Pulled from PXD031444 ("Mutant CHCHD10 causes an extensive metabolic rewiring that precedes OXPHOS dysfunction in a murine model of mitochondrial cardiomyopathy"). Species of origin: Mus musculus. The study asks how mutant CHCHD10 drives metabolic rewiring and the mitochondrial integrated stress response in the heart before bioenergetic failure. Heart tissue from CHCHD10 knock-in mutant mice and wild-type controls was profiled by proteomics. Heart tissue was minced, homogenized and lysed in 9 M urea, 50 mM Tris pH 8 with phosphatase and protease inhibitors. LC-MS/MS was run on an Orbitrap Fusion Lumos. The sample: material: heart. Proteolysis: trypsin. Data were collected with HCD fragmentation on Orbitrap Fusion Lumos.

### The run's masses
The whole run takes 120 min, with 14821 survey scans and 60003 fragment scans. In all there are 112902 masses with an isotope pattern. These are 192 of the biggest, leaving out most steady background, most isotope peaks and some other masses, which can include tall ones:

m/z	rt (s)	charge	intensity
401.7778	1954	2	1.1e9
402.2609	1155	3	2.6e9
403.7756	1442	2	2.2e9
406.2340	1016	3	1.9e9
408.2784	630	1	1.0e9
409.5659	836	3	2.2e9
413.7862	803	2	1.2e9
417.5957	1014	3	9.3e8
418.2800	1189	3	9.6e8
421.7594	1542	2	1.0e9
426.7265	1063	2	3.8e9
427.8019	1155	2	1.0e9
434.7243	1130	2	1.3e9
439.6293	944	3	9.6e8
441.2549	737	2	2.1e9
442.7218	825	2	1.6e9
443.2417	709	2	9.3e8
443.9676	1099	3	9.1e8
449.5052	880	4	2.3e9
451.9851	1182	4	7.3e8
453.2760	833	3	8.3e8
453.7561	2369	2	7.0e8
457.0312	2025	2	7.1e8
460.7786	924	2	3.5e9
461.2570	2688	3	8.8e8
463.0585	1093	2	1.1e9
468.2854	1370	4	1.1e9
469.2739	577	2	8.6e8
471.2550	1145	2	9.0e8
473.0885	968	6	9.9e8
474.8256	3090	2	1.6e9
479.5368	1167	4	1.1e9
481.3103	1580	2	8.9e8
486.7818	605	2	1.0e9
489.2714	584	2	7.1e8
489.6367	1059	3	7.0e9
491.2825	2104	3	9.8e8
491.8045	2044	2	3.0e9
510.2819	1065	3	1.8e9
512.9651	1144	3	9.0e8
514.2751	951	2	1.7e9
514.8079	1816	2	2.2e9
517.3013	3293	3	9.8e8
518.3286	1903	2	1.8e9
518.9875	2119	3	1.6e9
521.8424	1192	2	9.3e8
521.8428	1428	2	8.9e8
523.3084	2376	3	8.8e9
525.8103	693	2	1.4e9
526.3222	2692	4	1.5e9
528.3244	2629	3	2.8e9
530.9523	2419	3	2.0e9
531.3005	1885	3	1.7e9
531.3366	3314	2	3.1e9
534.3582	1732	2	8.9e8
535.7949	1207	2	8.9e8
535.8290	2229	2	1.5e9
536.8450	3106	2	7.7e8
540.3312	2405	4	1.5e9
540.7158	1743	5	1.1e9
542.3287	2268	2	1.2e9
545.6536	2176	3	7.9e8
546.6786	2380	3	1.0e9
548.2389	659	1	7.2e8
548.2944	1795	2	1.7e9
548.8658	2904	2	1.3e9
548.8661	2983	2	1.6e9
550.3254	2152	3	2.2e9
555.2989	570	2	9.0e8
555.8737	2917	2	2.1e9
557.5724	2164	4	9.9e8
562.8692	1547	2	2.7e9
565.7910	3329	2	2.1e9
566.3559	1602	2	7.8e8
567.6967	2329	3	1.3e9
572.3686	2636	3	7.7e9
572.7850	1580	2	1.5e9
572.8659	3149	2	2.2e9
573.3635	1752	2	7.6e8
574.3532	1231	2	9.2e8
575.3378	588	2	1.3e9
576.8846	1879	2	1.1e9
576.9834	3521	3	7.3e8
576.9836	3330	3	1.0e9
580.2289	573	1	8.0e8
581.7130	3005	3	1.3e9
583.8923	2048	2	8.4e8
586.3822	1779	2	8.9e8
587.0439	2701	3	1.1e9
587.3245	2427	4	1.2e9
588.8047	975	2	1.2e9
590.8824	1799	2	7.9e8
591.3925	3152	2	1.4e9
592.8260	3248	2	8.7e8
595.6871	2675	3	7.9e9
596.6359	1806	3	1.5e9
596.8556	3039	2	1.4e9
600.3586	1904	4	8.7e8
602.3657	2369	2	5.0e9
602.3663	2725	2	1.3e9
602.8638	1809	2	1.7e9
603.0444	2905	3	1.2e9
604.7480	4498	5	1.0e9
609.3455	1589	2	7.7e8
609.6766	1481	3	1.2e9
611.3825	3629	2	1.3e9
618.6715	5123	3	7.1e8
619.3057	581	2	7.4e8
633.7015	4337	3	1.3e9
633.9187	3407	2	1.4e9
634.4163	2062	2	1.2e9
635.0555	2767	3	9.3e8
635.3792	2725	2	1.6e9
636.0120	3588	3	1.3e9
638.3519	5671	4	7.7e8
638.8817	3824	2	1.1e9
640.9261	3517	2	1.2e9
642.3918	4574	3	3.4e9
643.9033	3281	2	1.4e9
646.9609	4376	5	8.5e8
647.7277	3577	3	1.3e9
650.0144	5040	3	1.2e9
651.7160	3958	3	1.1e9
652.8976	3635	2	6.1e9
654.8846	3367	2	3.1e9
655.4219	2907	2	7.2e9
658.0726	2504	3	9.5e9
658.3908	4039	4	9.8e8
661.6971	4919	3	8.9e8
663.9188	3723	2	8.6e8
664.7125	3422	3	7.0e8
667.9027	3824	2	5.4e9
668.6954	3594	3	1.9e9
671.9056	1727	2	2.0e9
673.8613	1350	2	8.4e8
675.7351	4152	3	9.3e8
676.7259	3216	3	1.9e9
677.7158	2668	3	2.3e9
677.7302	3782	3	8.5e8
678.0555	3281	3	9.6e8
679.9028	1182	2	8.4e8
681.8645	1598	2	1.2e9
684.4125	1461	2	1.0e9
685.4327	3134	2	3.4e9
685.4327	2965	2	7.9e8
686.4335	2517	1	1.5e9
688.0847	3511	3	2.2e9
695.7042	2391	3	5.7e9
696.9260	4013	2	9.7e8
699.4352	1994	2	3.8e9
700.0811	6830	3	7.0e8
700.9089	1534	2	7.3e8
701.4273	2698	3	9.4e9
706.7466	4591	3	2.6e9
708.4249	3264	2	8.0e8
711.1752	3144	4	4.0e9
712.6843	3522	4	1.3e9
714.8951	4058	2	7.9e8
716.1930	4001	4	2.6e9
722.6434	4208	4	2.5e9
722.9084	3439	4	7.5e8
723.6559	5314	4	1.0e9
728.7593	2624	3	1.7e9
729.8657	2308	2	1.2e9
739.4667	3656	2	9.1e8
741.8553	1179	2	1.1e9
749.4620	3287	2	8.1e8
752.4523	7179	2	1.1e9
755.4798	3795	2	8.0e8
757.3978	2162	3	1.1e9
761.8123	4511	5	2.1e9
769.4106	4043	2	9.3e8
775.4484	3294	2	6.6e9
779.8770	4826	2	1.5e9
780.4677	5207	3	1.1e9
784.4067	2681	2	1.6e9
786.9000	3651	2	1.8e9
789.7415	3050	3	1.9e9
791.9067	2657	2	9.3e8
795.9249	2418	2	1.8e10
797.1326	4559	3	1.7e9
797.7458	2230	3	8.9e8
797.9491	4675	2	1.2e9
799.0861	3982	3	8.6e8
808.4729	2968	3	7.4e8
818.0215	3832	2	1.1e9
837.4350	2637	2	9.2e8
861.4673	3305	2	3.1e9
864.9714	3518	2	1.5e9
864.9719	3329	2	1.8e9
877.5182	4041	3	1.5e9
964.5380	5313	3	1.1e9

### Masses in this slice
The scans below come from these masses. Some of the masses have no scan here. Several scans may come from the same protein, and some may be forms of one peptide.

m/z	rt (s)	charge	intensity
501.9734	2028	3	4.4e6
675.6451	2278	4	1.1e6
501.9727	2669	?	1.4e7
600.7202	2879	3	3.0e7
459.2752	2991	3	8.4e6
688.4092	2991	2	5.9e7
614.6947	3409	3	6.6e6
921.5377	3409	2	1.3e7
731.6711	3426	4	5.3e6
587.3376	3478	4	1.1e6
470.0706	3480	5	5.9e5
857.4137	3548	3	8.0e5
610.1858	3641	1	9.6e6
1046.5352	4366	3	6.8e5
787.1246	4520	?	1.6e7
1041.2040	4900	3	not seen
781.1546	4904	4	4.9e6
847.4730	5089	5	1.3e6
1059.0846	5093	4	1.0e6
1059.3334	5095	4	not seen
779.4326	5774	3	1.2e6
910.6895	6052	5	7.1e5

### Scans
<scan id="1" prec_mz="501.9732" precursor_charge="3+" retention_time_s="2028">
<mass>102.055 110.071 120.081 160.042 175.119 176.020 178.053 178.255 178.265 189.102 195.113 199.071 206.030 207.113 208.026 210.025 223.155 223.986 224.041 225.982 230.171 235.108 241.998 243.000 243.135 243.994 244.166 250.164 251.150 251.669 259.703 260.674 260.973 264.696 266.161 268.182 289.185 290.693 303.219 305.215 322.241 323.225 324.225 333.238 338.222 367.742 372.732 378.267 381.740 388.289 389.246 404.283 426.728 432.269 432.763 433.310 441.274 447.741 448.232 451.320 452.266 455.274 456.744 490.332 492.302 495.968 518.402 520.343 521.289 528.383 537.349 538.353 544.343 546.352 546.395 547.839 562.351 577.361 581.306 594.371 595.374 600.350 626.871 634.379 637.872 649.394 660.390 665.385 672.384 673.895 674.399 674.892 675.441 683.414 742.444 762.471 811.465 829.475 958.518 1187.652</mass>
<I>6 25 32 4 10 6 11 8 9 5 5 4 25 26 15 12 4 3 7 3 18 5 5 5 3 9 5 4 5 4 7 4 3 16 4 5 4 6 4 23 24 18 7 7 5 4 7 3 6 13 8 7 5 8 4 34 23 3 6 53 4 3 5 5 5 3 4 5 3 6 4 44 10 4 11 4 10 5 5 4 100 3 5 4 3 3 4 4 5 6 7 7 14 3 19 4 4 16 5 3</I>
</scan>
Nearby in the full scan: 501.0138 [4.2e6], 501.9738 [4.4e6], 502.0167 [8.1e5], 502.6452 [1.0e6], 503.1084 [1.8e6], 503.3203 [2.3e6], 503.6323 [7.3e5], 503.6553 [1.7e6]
Peaks accounted for:
* 451.320 = y1
* 538.353 = y2
* 595.374 = y3
* 742.444 = y4
* 829.475 = y5
* 958.518 = y6
* 433.310 = b1
* 546.395 = b2
* 675.441 = b3
* 338.222 = b3++
* 762.471 = b4
* 381.740 = b4++
* 455.274 = b5++
* 520.343 = y2-H2O
* 260.674 = y2-H2O++
* 577.361 = y3-H2O
* 289.185 = y3-H2O++
* 811.465 = y5-H2O
* 528.383 = b2-H2O
* 264.696 = b2-H2O++
* 372.732 = b4-H2O++
* 518.402 = a2
* 495.968 = prec-H2O+++
* 207.113 = int SF-CO
* 235.108 = int SF
* 243.135 = int IE
* 102.055 = immonium E
* 120.081 = immonium F
* 305.215 = intact tag
Matches:
- [+304.2071]-KIESFGSK[+304.2071] - 85%
- K[+304.2071]IESFGSK[+304.2071] - 5%
Protein: Peptidyl-prolyl cis-trans isomerase F, mitochondrial (Ppif, Q99KR7)

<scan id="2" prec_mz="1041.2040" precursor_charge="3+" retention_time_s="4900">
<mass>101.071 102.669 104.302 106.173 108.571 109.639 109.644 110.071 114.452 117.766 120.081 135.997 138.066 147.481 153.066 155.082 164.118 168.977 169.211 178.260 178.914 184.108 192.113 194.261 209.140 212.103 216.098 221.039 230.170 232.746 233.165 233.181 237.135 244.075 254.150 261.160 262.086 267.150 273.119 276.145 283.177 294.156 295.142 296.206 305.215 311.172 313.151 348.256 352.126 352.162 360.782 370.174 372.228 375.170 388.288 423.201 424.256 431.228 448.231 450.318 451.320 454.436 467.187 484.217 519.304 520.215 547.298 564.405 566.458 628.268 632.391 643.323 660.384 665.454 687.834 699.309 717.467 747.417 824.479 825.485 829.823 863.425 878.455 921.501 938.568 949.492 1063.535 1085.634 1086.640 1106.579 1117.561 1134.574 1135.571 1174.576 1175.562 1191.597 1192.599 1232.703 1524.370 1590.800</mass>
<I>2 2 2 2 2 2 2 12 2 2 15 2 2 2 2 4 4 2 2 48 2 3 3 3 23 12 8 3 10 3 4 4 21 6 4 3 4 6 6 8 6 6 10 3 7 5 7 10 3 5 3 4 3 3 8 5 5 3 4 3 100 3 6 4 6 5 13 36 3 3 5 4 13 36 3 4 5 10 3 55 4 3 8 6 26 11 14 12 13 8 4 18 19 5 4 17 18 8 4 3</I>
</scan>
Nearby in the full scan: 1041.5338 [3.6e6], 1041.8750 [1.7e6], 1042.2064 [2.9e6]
Peaks accounted for:
* 451.320 = y1
* 564.405 = y2
* 665.454 = y3
* 825.485 = y4
* 938.568 = y5
* 1085.634 = y6
* 1232.703 = y7
* 237.135 = b2
* 294.156 = b3
* 448.231 = b5
* 547.298 = b6
* 660.384 = b7
* 747.417 = b8
* 878.455 = b9
* 949.492 = b10
* 1063.535 = b11
* 1134.574 = b12
* 1191.597 = b13
* 276.145 = b3-H2O
* 1174.576 = b13-NH3
* 209.140 = a2
* 519.304 = a6
* 632.391 = a7
* 921.501 = a10
* 1106.579 = a12
* 155.082 = int GP
* 184.108 = int PN-CO
* 212.103 = int PN
* 216.098 = int NT
* 233.165 = int FI-CO
* 244.075 = int C[+57.0215]T-H2O
* 254.150 = int VGP
* 261.160 = int FI
* 262.086 = int C[+57.0215]T
* 267.150 = int FF-CO
* 273.119 = int TNG
* 295.142 = int FF
* 311.172 = int VGPG
* 313.151 = int PNT
* 370.174 = int GPNT
* 375.170 = int IC[+57.0215]T
* 423.201 = int QFF
* 484.217 = int PNTNG
* 101.071 = immonium Q
* 110.071 = immonium H
* 120.081 = immonium F
* 305.215 = intact tag
* 1086.640 = y6 isotope
* 1135.571 = b12 isotope
* 1192.599 = b13 isotope
Matches:
- HVGPGVLSMANAGPNTNGSQFFIC[+57.0215]TIK[+304.2071] - 99%
Protein: Peptidyl-prolyl cis-trans isomerase F, mitochondrial (Ppif, Q99KR7)

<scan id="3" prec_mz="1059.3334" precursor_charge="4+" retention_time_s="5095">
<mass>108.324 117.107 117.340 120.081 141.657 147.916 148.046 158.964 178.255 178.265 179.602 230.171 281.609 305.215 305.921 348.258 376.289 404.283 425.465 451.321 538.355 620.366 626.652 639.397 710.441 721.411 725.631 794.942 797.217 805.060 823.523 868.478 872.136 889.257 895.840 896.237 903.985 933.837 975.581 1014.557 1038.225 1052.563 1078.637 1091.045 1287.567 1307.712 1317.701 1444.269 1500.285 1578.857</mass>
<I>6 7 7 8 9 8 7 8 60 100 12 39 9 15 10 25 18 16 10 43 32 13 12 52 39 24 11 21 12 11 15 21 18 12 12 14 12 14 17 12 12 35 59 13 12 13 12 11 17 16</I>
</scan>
Peaks accounted for:
* 451.321 = y1
* 538.355 = y2
* 639.397 = y3
* 710.441 = y4
* 823.523 = y5
* 1078.637 = y8
* 404.283 = b1
* 620.366 = b3
* 721.411 = b11++
* 794.942 = b12++
* 868.478 = b13++
* 1091.045 = b17++
* 933.837 = b20+++
* 1052.563 = b23+++
* 376.289 = a1
* 120.081 = immonium F
* 305.215 = intact tag
Matches:
- [+304.2071]-VSEGPRPFAPVFFQSDDK[+304.2071]VSLQDPSALATSK[+304.2071] selected as M+1 - 90%
Protein: Microtubule-associated protein 2 (Map2, P20357)

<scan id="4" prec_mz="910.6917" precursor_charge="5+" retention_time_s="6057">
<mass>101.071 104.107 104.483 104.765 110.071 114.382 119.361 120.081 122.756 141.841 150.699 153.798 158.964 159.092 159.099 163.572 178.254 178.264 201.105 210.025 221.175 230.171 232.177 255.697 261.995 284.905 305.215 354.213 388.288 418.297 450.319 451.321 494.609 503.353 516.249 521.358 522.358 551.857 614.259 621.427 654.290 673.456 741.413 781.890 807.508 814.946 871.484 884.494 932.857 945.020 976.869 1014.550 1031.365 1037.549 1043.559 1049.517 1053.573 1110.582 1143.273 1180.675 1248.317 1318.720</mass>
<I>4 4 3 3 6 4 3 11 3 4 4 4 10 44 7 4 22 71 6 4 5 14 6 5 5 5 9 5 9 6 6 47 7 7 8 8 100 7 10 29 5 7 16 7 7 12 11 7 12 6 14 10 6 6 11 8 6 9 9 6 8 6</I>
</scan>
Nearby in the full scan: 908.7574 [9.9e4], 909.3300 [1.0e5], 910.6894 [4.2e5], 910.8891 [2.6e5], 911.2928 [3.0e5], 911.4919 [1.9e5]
Peaks accounted for:
* 451.321 = y1
* 522.358 = y2
* 621.427 = y3
* 807.508 = y4
* 1049.517 = b7
* 741.413 = b8++
* 814.946 = b9++
* 871.484 = b10++
* 945.020 = b11++
* 932.857 = b16+++
* 1014.550 = b18+++
* 1043.559 = b19+++
* 1143.273 = b22+++
* 614.259 = int PMAQAD
* 101.071 = immonium Q
* 120.081 = immonium F
* 159.092 = immonium W
* 305.215 = intact tag
Matches:
- [+304.2071]-GQLSDDEK[+304.2071]FLFVDK[+304.2071]NFMNSPMAQADWVAK[+304.2071] selected as M+1 - 85%
Protein: Myosin-11 (Myh11, O08638)

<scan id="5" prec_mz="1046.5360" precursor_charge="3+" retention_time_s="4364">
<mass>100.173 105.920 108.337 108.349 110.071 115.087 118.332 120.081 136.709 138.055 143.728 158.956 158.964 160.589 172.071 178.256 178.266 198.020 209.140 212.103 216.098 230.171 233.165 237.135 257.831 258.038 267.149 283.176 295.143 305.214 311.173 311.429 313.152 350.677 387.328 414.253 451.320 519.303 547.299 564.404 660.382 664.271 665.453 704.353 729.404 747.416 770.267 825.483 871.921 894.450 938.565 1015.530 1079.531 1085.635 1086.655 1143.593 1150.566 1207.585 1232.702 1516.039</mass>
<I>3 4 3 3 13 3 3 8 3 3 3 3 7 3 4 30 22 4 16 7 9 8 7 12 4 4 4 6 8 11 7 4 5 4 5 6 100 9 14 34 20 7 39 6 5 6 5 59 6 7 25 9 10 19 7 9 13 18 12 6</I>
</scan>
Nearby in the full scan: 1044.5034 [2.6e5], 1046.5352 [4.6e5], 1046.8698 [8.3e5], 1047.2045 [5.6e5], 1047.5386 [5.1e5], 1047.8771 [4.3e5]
Against scan 2, the neutral mass is about 16.00 Da heavier. The peaks in common include scan 2's b8, y1, y2, y3, y4, y5, y6 and y7. Moved by the same mass: that scan's b9 to 894.450, b11 to 1079.531, b12 to 1150.566, b13 to 1207.585.
Peaks accounted for:
* 451.320 = y1
* 564.404 = y2
* 665.453 = y3
* 825.483 = y4
* 938.565 = y5
* 1085.635 = y6
* 1232.702 = y7
* 237.135 = b2
* 547.299 = b6
* 660.382 = b7
* 747.416 = b8
* 894.450 = b9
* 1079.531 = b11
* 1150.566 = b12
* 1207.585 = b13
* 729.404 = b8-H2O
* 1015.530 = b11-CH4SO
* 1143.593 = b13-CH4SO
* 209.140 = a2
* 519.303 = a6
* 172.071 = int NG
* 212.103 = int PN
* 216.098 = int NT
* 267.149 = int FF-CO
* 295.143 = int FF
* 311.173 = int VGPG
* 313.152 = int PNT
* 110.071 = immonium H
* 120.081 = immonium F
* 305.214 = intact tag
Matches:
- HVGPGVLSM[+15.9949]ANAGPNTNGSQFFIC[+57.0215]TIK[+304.2071] - 99%
Protein: Peptidyl-prolyl cis-trans isomerase F, mitochondrial (Ppif, Q99KR7)

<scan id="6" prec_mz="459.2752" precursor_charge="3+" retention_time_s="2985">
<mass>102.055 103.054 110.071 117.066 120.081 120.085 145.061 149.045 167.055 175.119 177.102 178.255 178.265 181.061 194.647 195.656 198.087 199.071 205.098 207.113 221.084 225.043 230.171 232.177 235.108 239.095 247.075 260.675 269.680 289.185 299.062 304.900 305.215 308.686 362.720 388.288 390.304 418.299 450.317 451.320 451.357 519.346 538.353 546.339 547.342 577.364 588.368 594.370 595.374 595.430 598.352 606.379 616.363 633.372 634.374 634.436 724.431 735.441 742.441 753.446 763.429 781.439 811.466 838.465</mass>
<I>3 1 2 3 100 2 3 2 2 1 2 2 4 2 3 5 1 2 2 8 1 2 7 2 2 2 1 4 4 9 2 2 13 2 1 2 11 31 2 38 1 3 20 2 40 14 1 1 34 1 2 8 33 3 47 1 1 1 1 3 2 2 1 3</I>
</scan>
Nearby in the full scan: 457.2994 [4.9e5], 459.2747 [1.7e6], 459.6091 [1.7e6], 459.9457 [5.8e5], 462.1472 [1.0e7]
Relative to scan 1, this peptide measures about 128.09 Da lighter. Recurring here: that scan's y1, y2, y3 and y4. Moved by the same mass: scan 1's b2 to 418.299 (b1 here), b3 to 547.342 (b2 here), b4 to 634.374 (b3 here).
Peaks accounted for:
* 451.320 = y1
* 538.353 = y2
* 269.680 = y2++
* 595.374 = y3
* 742.441 = y4
* 418.299 = b1
* 547.342 = b2
* 634.374 = b3
* 781.439 = b4
* 838.465 = b5
* 260.675 = y2-H2O++
* 577.364 = y3-H2O
* 289.185 = y3-H2O++
* 724.431 = y4-H2O
* 362.720 = y4-H2O++
* 811.466 = y5-H2O
* 616.363 = b3-H2O
* 763.429 = b4-H2O
* 390.304 = a1
* 519.346 = a2
* 606.379 = a3
* 753.446 = a4
* 117.066 = int GS-CO
* 145.061 = int GS
* 177.102 = int FG-CO
* 205.098 = int FG
* 207.113 = int SF-CO
* 235.108 = int SF
* 102.055 = immonium E
* 120.081 = immonium F
* 305.215 = intact tag
Matches:
- [+304.2071]-IESFGSK[+304.2071] - 99%
Protein: Peptidyl-prolyl cis-trans isomerase F, mitochondrial (Ppif, Q99KR7)

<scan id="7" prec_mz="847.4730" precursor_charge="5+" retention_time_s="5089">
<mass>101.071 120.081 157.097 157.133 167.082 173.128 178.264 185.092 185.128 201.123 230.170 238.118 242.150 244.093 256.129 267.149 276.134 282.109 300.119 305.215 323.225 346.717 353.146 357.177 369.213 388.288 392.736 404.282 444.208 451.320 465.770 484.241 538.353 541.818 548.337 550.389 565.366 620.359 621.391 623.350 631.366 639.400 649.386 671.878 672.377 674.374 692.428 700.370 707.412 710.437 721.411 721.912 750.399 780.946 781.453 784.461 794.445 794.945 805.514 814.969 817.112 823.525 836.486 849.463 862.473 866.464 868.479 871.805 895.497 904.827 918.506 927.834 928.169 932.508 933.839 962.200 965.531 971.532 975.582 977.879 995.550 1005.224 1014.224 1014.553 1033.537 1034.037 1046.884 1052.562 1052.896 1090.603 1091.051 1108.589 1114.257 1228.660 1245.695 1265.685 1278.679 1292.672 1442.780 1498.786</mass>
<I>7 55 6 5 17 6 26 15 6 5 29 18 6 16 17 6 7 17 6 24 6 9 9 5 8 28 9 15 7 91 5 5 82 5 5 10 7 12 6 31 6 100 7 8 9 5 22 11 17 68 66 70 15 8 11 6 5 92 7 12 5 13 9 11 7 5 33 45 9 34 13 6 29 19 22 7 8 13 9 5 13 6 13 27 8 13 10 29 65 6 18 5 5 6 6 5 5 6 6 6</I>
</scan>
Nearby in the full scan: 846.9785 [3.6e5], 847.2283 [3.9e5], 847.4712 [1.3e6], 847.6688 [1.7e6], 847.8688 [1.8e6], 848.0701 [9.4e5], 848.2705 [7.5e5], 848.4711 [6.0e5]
Peaks accounted for:
* 451.320 = y1
* 538.353 = y2
* 639.400 = y3
* 710.437 = y4
* 823.525 = y5
* 404.282 = b1
* 620.359 = b3
* 465.770 = b6++
* 1245.695 = b9
* 623.350 = b9++
* 671.878 = b10++
* 721.411 = b11++
* 794.945 = b12++
* 868.479 = b13++
* 932.508 = b14++
* 1033.537 = b16++
* 1091.051 = b17++
* 871.805 = b18+++
* 904.827 = b19+++
* 933.839 = b20+++
* 971.532 = b21+++
* 1014.224 = b22+++
* 1052.562 = b23+++
* 621.391 = y3-H2O
* 692.428 = y4-H2O
* 346.717 = y4-H2O++
* 805.514 = y5-H2O
* 1228.660 = b9-NH3
* 157.097 = int PS-CO
* 157.133 = int AL-CO
* 167.082 = int PS-H2O
* 173.128 = int SL-CO
* 185.092 = int PS
* 185.128 = int AL
* 201.123 = int SL
* 238.118 = int PSA-H2O
* 242.150 = int LQ
* 244.093 = int QD
* 256.129 = int PSA
* 276.134 = int FQ
* 282.109 = int DPS-H2O
* 300.119 = int DPS
* 357.177 = int LQD
* 369.213 = int PSAL
* 444.208 = int SLQD
* 548.337 = int DK[+304.2071]
* 750.399 = int SDDK[+304.2071]
* 101.071 = immonium Q
* 120.081 = immonium F
* 305.215 = intact tag
* 672.377 = b10++ isotope
* 721.912 = b11++ isotope
* 1014.553 = b22+++ isotope
* 1034.037 = b16++ isotope
* 1052.896 = b23+++ isotope
Matches:
- [+304.2071]-VSEGPRPFAPVFFQSDDK[+304.2071]VSLQDPSALATSK[+304.2071] - 90%
Protein: Microtubule-associated protein 2 (Map2, P20357)

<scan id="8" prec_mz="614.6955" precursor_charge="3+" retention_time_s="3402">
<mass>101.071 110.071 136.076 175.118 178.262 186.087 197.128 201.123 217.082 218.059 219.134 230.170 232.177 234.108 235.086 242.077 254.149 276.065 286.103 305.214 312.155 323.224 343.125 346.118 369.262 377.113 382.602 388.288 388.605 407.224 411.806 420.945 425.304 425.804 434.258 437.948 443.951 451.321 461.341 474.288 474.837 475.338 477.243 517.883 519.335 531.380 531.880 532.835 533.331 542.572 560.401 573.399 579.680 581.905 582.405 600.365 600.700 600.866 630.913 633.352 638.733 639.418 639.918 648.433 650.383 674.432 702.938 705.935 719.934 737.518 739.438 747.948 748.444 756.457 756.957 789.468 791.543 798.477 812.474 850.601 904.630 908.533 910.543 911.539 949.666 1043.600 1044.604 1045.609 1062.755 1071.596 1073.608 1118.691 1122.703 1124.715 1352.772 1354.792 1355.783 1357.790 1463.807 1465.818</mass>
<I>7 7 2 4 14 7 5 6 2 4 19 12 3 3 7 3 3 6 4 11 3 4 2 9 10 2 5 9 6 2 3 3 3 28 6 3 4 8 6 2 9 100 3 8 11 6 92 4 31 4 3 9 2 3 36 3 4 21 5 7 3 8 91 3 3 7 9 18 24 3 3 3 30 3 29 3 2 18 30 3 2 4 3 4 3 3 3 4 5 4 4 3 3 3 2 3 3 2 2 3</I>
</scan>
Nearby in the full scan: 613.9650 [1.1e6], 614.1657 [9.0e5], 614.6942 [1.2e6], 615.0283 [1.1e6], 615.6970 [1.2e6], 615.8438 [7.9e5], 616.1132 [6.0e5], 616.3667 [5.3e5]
Peaks accounted for:
* 219.134 = y2
* 737.518 = b1
* 369.262 = b1++
* 850.601 = b2
* 425.804 = b2++
* 949.666 = b3
* 475.338 = b3++
* 1062.755 = b4
* 531.880 = b4++
* 582.405 = b5++
* 639.918 = b6++
* 719.934 = b7++
* 748.444 = b8++
* 812.474 = b9++
* 201.123 = y2-H2O
* 573.399 = b5-H2O++
* 630.913 = b6-H2O++
* 739.438 = b8-H2O++
* 186.087 = int GQ
* 217.082 = int TD
* 218.059 = int C[+57.0215]G
* 276.065 = int DC[+57.0215]
* 346.118 = int C[+57.0215]GQ
* 377.113 = int TDC[+57.0215]
* 101.071 = immonium Q
* 305.214 = intact tag
Matches:
- [+304.2071]-K[+304.2071]IVITDC[+57.0215]GQLS - 99%
Protein: Peptidyl-prolyl cis-trans isomerase F, mitochondrial (Ppif, Q99KR7)

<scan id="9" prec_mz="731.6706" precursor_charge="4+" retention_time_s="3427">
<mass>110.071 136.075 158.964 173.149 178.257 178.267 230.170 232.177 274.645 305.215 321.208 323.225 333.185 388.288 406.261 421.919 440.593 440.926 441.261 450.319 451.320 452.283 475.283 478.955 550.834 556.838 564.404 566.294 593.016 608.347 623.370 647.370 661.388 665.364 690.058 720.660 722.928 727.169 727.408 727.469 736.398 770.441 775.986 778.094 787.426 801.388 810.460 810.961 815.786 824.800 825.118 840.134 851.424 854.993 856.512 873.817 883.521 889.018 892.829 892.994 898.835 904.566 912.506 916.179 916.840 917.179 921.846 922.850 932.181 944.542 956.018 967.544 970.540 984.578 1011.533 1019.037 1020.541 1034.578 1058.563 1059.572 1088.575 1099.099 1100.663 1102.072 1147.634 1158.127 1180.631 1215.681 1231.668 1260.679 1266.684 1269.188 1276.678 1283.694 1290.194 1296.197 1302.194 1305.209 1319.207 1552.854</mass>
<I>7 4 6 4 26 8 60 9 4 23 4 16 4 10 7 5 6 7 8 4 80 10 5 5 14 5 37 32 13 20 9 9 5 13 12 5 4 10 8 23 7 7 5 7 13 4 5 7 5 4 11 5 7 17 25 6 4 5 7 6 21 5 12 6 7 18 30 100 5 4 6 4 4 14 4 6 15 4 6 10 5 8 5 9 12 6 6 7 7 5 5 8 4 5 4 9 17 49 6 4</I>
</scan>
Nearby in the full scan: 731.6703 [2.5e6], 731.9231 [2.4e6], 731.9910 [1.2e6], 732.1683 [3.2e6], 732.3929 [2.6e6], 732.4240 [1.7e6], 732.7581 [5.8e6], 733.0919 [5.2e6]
Peaks accounted for:
* 451.320 = y1
* 564.404 = y2
* 727.469 = y3
* 856.512 = y4
* 984.578 = y5
* 1147.634 = y6
* 1276.678 = y7
* 854.993 = y8++
* 912.506 = y9++
* 824.800 = y12+++
* 452.283 = b1
* 1100.663 = b4
* 550.834 = b4++
* 1215.681 = b5
* 608.347 = b5++
* 889.018 = b7++
* 593.016 = b7+++
* 647.370 = b8+++
* 1034.578 = b9++
* 690.058 = b9+++
* 1099.099 = b10++
* 1180.631 = b11++
* 787.426 = b11+++
* 825.118 = b12+++
* 967.544 = y5-NH3
* 727.169 = prec-H2O++++
* 727.408 = prec-NH3++++
* 136.075 = immonium Y
* 305.215 = intact tag
Matches:
- [+304.2071]-FTK[+304.2071]DDK[+304.2071]EYQEYLK[+304.2071] - 99%
Protein: RNA guanine-N7 methyltransferase activating subunit (Ramac, Q9CQY2)

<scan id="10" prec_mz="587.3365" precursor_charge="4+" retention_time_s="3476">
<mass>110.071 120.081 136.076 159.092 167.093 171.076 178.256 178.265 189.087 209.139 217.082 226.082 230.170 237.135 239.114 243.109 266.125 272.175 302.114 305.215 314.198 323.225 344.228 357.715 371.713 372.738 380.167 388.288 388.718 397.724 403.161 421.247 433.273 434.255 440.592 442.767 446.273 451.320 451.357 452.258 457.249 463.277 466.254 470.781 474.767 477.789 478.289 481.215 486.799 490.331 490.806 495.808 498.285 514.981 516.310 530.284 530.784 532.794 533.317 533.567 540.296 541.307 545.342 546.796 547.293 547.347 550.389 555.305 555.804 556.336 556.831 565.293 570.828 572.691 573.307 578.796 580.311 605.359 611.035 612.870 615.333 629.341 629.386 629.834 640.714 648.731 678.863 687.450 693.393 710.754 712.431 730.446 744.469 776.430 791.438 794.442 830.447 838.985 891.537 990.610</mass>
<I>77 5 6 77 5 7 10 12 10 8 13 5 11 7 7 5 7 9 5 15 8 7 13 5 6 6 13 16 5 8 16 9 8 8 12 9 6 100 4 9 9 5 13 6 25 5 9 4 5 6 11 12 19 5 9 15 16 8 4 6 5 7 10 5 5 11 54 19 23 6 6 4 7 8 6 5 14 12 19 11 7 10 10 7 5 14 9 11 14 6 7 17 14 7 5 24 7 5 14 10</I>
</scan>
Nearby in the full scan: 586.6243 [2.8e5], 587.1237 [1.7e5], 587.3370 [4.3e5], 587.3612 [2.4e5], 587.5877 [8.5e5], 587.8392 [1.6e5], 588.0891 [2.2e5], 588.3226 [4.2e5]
Peaks accounted for:
* 451.320 = y1
* 550.389 = y2
* 687.450 = y3
* 344.228 = y3++
* 744.469 = y4
* 372.738 = y4++
* 891.537 = y5
* 446.273 = y5++
* 990.610 = y6
* 495.808 = y6++
* 545.342 = y7++
* 572.691 = y10+++
* 611.035 = y11+++
* 648.731 = y12+++
* 486.799 = y12++++
* 710.754 = y13+++
* 533.317 = y13++++
* 217.082 = b2
* 403.161 = b3
* 678.863 = b9++
* 830.447 = b12++
* 605.359 = y8-NH3++
* 189.087 = a2
* 209.139 = int HV-CO
* 237.135 = int HV
* 302.114 = int DW
* 490.331 = int GK[+304.2071]
* 110.071 = immonium H
* 120.081 = immonium F
* 159.092 = immonium W
* 305.215 = intact tag
* 533.567 = y13++++ isotope
Matches:
- TDWLDGK[+304.2071]HVVFGHVK[+304.2071] - 99%
Protein: Peptidyl-prolyl cis-trans isomerase F, mitochondrial (Ppif, Q99KR7)

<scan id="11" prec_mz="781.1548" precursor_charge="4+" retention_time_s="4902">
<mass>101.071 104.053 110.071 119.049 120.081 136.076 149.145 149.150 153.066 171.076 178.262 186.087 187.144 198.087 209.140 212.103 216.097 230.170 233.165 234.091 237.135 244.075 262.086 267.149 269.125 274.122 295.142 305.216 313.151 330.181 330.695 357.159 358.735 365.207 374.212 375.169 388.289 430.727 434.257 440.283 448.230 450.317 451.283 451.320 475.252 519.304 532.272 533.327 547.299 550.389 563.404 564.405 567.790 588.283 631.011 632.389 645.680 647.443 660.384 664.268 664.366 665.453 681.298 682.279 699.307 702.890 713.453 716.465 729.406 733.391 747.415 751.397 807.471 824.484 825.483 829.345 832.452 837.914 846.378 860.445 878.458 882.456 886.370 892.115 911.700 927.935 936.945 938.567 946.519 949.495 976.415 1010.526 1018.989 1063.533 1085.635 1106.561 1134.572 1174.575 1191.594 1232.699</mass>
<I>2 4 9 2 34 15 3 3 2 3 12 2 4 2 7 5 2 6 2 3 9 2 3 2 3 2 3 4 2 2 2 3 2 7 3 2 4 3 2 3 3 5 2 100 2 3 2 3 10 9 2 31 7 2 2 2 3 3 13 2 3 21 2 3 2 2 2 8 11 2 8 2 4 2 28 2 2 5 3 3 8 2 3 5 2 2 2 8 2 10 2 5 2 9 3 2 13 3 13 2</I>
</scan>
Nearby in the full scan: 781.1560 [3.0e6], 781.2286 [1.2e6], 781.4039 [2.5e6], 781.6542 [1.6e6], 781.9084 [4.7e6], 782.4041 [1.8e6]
The same neutral mass as scan 2, in a different charge state and at about the same time. Recurring here: scan 2's b13, y1, y2, y3, y4, y5, y6 and y7.
Peaks accounted for:
* 451.320 = y1
* 564.405 = y2
* 665.453 = y3
* 825.483 = y4
* 938.567 = y5
* 1085.635 = y6
* 1232.699 = y7
* 237.135 = b2
* 448.230 = b5
* 547.299 = b6
* 660.384 = b7
* 330.695 = b7++
* 747.415 = b8
* 374.212 = b8++
* 878.458 = b9
* 949.495 = b10
* 475.252 = b10++
* 1063.533 = b11
* 532.272 = b11++
* 1134.572 = b12
* 567.790 = b12++
* 1191.594 = b13
* 1018.989 = b21++
* 647.443 = y3-H2O
* 807.471 = y4-H2O
* 729.406 = b8-H2O
* 365.207 = b8-H2O++
* 430.727 = b9-H2O++
* 1174.575 = b13-NH3
* 936.945 = b20-NH3++
* 209.140 = a2
* 519.304 = a6
* 632.389 = a7
* 186.087 = int AN
* 198.087 = int NT-H2O
* 212.103 = int PN
* 216.097 = int NT
* 234.091 = int C[+57.0215]T-CO
* 244.075 = int C[+57.0215]T-H2O
* 262.086 = int C[+57.0215]T
* 267.149 = int FF-CO
* 269.125 = int GPN
* 274.122 = int IC[+57.0215]
* 295.142 = int FF
* 313.151 = int PNT
* 357.159 = int IC[+57.0215]T-H2O
* 375.169 = int IC[+57.0215]T
* 101.071 = immonium Q
* 104.053 = immonium M
* 110.071 = immonium H
* 120.081 = immonium F
* 305.216 = intact tag
Matches:
- HVGPGVLSMANAGPNTNGSQFFIC[+57.0215]TIK[+304.2071] - 99%
Protein: Peptidyl-prolyl cis-trans isomerase F, mitochondrial (Ppif, Q99KR7)

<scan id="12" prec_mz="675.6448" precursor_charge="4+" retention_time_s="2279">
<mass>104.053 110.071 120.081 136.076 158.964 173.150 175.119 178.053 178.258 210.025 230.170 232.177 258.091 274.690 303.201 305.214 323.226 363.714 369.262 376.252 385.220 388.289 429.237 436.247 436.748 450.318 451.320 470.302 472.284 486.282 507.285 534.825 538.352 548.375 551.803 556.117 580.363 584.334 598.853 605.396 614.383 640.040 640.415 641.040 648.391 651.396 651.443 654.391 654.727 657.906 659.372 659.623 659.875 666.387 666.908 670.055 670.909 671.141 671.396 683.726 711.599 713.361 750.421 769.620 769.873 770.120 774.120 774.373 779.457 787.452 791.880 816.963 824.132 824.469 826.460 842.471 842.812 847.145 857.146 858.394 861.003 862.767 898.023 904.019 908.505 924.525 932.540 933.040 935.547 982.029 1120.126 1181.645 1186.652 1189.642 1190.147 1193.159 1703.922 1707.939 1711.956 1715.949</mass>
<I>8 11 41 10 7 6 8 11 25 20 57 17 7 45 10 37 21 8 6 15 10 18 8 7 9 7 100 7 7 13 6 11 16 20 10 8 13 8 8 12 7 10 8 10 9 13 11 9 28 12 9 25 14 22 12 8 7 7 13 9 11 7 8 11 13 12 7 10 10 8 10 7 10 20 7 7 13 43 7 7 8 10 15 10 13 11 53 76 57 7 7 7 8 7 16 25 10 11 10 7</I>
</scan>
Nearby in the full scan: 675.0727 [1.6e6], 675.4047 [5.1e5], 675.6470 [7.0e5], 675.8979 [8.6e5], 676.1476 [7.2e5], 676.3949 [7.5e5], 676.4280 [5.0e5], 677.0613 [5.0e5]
Peaks accounted for:
* 451.320 = y1
* 580.363 = y2
* 651.396 = y3
* 779.457 = y4
* 908.505 = y5
* 670.909 = y6++
* 982.029 = y11++
* 369.262 = b1++
* 470.302 = b3++
* 534.825 = b4++
* 598.853 = b5++
* 641.040 = b8+++
* 683.726 = b9+++
* 750.421 = b11+++
* 671.141 = prec-H2O++++
* 104.053 = immonium M
* 136.076 = immonium Y
* 305.214 = intact tag
* 671.396 = prec-H2O++++ isotope
Matches:
- [+304.2071]-K[+304.2071]MAEQYK[+304.2071]EQAEK[+304.2071] - 99%
Protein: Myosin-11 (Myh11, O08638)

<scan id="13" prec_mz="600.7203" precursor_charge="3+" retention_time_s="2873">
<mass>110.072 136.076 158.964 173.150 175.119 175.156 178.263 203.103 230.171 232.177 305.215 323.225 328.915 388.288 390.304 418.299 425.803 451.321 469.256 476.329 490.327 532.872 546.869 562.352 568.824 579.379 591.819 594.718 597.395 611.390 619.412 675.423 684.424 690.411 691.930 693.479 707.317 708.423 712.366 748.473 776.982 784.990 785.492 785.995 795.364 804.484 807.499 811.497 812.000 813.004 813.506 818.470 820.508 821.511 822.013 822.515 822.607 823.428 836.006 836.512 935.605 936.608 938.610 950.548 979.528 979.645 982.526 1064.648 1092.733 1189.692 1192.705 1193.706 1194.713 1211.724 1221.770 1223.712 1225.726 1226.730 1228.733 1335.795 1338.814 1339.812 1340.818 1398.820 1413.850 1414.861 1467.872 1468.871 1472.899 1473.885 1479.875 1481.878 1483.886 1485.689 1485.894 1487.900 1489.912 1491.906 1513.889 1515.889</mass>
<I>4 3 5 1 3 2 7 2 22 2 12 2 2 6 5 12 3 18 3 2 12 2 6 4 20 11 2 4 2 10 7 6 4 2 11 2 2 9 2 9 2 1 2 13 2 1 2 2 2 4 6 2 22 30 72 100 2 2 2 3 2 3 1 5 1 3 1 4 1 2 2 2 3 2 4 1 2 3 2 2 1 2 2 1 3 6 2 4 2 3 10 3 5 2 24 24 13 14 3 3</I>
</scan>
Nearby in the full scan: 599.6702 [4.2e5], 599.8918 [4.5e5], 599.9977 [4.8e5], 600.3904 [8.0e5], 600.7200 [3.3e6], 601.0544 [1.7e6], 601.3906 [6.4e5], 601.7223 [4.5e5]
Peaks accounted for:
* 451.321 = y1
* 579.379 = y2
* 708.423 = y3
* 821.511 = y4
* 950.548 = y5
* 691.930 = y6++
* 418.299 = b1
* 425.803 = b2++
* 979.645 = b3
* 490.327 = b3++
* 1092.733 = b4
* 546.869 = b4++
* 1221.770 = b5
* 611.390 = b5++
* 675.423 = b6++
* 562.352 = y2-NH3
* 690.411 = y3-H2O
* 804.484 = y4-NH3
* 390.304 = a1
* 822.607 = a2
* 594.718 = prec-H2O+++
* 305.215 = intact tag
Matches:
- [+304.2071]-LK[+304.2071]ELEQK[+304.2071] - 95%
Protein: Myosin-11 (Myh11, O08638) (or a close relative)

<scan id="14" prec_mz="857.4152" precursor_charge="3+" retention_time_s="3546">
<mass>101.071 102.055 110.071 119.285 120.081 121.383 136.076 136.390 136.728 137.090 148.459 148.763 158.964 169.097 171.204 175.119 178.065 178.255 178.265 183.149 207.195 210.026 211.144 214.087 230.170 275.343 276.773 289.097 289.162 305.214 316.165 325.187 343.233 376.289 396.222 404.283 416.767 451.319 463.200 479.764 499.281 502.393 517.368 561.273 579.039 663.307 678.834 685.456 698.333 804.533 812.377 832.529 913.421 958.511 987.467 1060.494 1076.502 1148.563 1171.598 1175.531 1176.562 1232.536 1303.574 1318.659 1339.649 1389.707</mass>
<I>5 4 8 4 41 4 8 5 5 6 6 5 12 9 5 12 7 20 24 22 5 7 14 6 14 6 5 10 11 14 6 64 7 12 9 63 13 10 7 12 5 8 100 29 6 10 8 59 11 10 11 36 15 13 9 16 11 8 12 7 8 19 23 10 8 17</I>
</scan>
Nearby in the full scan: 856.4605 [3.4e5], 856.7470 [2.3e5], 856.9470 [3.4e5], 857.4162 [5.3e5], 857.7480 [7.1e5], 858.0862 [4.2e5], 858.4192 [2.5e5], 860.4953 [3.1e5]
Peaks accounted for:
* 175.119 = y1
* 289.162 = y3
* 561.273 = y6
* 698.333 = y7
* 812.377 = y8
* 913.421 = y9
* 1060.494 = y10
* 1175.531 = y11
* 1232.536 = y12
* 1303.574 = y13
* 404.283 = b1
* 517.368 = b2
* 685.456 = b4
* 832.529 = b5
* 376.289 = a1
* 804.533 = a5
* 169.097 = int PA
* 183.149 = int IP-CO
* 211.144 = int IP
* 289.097 = int C[+57.0215]Q
* 316.165 = int PAF
* 463.200 = int PAFM[+15.9949]
* 101.071 = immonium Q
* 110.071 = immonium H
* 120.081 = immonium F
* 305.214 = intact tag
Matches:
- [+304.2071]-VIPAFM[+15.9949]C[+57.0215]QAGDFTNHNGTGGR - 99%
Protein: Peptidyl-prolyl cis-trans isomerase F, mitochondrial (Ppif, Q99KR7)

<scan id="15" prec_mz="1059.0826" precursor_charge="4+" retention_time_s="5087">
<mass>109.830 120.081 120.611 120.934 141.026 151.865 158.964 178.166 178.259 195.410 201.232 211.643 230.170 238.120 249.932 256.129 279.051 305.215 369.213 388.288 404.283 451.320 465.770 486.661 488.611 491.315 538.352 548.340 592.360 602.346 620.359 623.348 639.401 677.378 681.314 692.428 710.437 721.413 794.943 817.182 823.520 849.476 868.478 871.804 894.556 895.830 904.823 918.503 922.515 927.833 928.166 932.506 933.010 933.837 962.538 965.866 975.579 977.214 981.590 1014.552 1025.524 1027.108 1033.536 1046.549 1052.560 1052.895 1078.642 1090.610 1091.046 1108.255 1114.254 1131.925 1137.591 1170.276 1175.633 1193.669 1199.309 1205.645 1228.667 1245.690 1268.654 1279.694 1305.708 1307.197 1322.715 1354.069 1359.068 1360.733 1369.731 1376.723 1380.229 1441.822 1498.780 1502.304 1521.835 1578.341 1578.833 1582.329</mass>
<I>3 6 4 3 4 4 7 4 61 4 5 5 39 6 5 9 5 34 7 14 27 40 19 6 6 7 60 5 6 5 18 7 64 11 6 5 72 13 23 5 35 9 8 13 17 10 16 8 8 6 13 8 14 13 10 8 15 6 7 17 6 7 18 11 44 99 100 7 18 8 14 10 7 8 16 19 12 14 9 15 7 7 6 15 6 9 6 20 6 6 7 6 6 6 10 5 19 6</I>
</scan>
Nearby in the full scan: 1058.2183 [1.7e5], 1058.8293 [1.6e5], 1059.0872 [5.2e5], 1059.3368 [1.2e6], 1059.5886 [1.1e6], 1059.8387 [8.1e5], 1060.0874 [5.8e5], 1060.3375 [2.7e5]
Same neutral mass as scan 7, at another charge and at about the same time. The peaks in common include scan 7's b19+++, b20+++, b23+++, y1, y2, y3, y4 and y5.
Peaks accounted for:
* 451.320 = y1
* 538.352 = y2
* 639.401 = y3
* 710.437 = y4
* 823.520 = y5
* 894.556 = y6
* 981.590 = y7
* 1078.642 = y8
* 1193.669 = y9
* 1521.835 = y12
* 1027.108 = y14++
* 404.283 = b1
* 491.315 = b2
* 620.359 = b3
* 677.378 = b4
* 465.770 = b6++
* 1245.690 = b9
* 623.348 = b9++
* 1441.822 = b11
* 721.413 = b11++
* 794.943 = b12++
* 868.478 = b13++
* 932.506 = b14++
* 1033.536 = b16++
* 1091.046 = b17++
* 1307.197 = b18++
* 871.804 = b18+++
* 904.823 = b19+++
* 933.837 = b20+++
* 1578.341 = b23++
* 1052.560 = b23+++
* 1137.591 = b26+++
* 692.428 = y4-H2O
* 602.346 = b3-H2O
* 1228.667 = b9-NH3
* 592.360 = a3
* 238.120 = int PSA-H2O
* 256.129 = int PSA
* 369.213 = int PSAL
* 548.340 = int DK[+304.2071]
* 120.081 = immonium F
* 305.215 = intact tag
* 933.010 = b14++ isotope
* 1052.895 = b23+++ isotope
* 1578.833 = b23++ isotope
Matches:
- [+304.2071]-VSEGPRPFAPVFFQSDDK[+304.2071]VSLQDPSALATSK[+304.2071] - 99%
Protein: Microtubule-associated protein 2 (Map2, P20357)

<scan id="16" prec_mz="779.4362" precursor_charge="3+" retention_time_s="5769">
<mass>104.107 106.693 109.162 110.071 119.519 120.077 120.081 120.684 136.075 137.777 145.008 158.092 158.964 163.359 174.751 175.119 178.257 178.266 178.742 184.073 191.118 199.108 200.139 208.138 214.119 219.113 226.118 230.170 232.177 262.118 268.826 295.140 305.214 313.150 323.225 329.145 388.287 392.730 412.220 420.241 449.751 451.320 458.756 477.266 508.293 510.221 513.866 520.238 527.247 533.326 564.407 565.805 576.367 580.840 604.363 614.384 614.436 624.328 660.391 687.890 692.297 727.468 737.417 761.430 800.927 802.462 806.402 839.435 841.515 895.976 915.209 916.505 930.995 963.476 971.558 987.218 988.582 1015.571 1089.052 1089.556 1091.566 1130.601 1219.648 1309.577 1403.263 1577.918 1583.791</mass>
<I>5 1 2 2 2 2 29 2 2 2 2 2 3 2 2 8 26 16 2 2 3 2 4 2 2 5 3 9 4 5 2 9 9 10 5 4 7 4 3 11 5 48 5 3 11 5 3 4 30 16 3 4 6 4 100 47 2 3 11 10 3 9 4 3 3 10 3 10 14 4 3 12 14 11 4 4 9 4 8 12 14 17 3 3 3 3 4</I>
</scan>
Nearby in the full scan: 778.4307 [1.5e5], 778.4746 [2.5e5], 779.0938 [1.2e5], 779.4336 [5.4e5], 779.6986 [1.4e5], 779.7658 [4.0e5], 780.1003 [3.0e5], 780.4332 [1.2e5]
Peaks accounted for:
* 451.320 = y1
* 614.384 = y2
* 727.468 = y3
* 841.515 = y4
* 988.582 = y5
* 420.241 = b1
* 533.326 = b2
* 604.363 = b3
* 802.462 = b5
* 916.505 = b6
* 1015.571 = b7
* 1130.601 = b8
* 971.558 = y5-NH3
* 576.367 = a3
* 191.118 = int FA-CO
* 199.108 = int PT
* 214.119 = int NV
* 219.113 = int FA
* 262.118 = int FN
* 295.140 = int PTN-H2O
* 313.150 = int PTN
* 329.145 = int NVD
* 412.220 = int PTNV
* 527.247 = int PTNVD
* 120.081 = immonium F
* 136.075 = immonium Y
* 305.214 = intact tag
Matches:
- [+304.2071]-DLAPTNVDFAFNLYK[+304.2071] - 99%
Protein: Corticosteroid-binding globulin (Serpina6, Q06770)
Another precursor seems to contribute: [+304.2071]-GDFIPGLRVDGMDILC[+57.0215]VR, charge 3, m/z 779.76; its peaks: y1 175.119, b2 477.266, b3 624.328, y5 660.391, b4 737.417, y8 963.476

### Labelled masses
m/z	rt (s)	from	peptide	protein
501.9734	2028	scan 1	[+304.2071]-KIESFGSK[+304.2071] (site uncertain)	Ppif
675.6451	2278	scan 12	[+304.2071]-K[+304.2071]MAEQYK[+304.2071]EQAEK[+304.2071]	Myh11
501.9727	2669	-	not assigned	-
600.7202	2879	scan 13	[+304.2071]-LK[+304.2071]ELEQK[+304.2071]	Myh11 (or a close relative)
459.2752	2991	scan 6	[+304.2071]-IESFGSK[+304.2071]	Ppif
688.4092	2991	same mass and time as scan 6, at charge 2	[+304.2071]-IESFGSK[+304.2071]	Ppif
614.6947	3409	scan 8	[+304.2071]-K[+304.2071]IVITDC[+57.0215]GQLS	Ppif
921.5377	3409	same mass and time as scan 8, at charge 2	[+304.2071]-K[+304.2071]IVITDC[+57.0215]GQLS	Ppif
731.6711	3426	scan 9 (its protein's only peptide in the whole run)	[+304.2071]-FTK[+304.2071]DDK[+304.2071]EYQEYLK[+304.2071]	Ramac (rests on one peptide)
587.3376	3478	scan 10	TDWLDGK[+304.2071]HVVFGHVK[+304.2071]	Ppif
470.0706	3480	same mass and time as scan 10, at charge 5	TDWLDGK[+304.2071]HVVFGHVK[+304.2071]	Ppif
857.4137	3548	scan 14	[+304.2071]-VIPAFM[+15.9949]C[+57.0215]QAGDFTNHNGTGGR	Ppif
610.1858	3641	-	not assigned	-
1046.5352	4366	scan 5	HVGPGVLSM[+15.9949]ANAGPNTNGSQFFIC[+57.0215]TIK[+304.2071]	Ppif
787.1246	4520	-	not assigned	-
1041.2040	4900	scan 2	HVGPGVLSMANAGPNTNGSQFFIC[+57.0215]TIK[+304.2071]	Ppif
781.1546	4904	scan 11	HVGPGVLSMANAGPNTNGSQFFIC[+57.0215]TIK[+304.2071]	Ppif
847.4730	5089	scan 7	[+304.2071]-VSEGPRPFAPVFFQSDDK[+304.2071]VSLQDPSALATSK[+304.2071]	Map2
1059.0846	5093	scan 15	[+304.2071]-VSEGPRPFAPVFFQSDDK[+304.2071]VSLQDPSALATSK[+304.2071]	Map2
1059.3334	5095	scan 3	[+304.2071]-VSEGPRPFAPVFFQSDDK[+304.2071]VSLQDPSALATSK[+304.2071] selected as M+1	Map2
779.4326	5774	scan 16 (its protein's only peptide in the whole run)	[+304.2071]-DLAPTNVDFAFNLYK[+304.2071]	Serpina6 (rests on one peptide)
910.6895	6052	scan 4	[+304.2071]-GQLSDDEK[+304.2071]FLFVDK[+304.2071]NFMNSPMAQADWVAK[+304.2071] selected as M+1	Myh11

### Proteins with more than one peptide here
- Scans 1, 2, 5, 6, 8, 10, 11 and 14: 6 peptides of Peptidyl-prolyl cis-trans isomerase F, mitochondrial (Ppif, Q99KR7). These scans cover residues 97-117, 133-174, 182-189 and 196-206 of its 206 residues.
- Scans 4, 12 and 13: 3 peptides of Myosin-11 (Myh11, O08638). These scans cover residues 5-33, 875-881 and 1863-1874 of its 1972 residues. 1 of the peptides could also come from a close relative.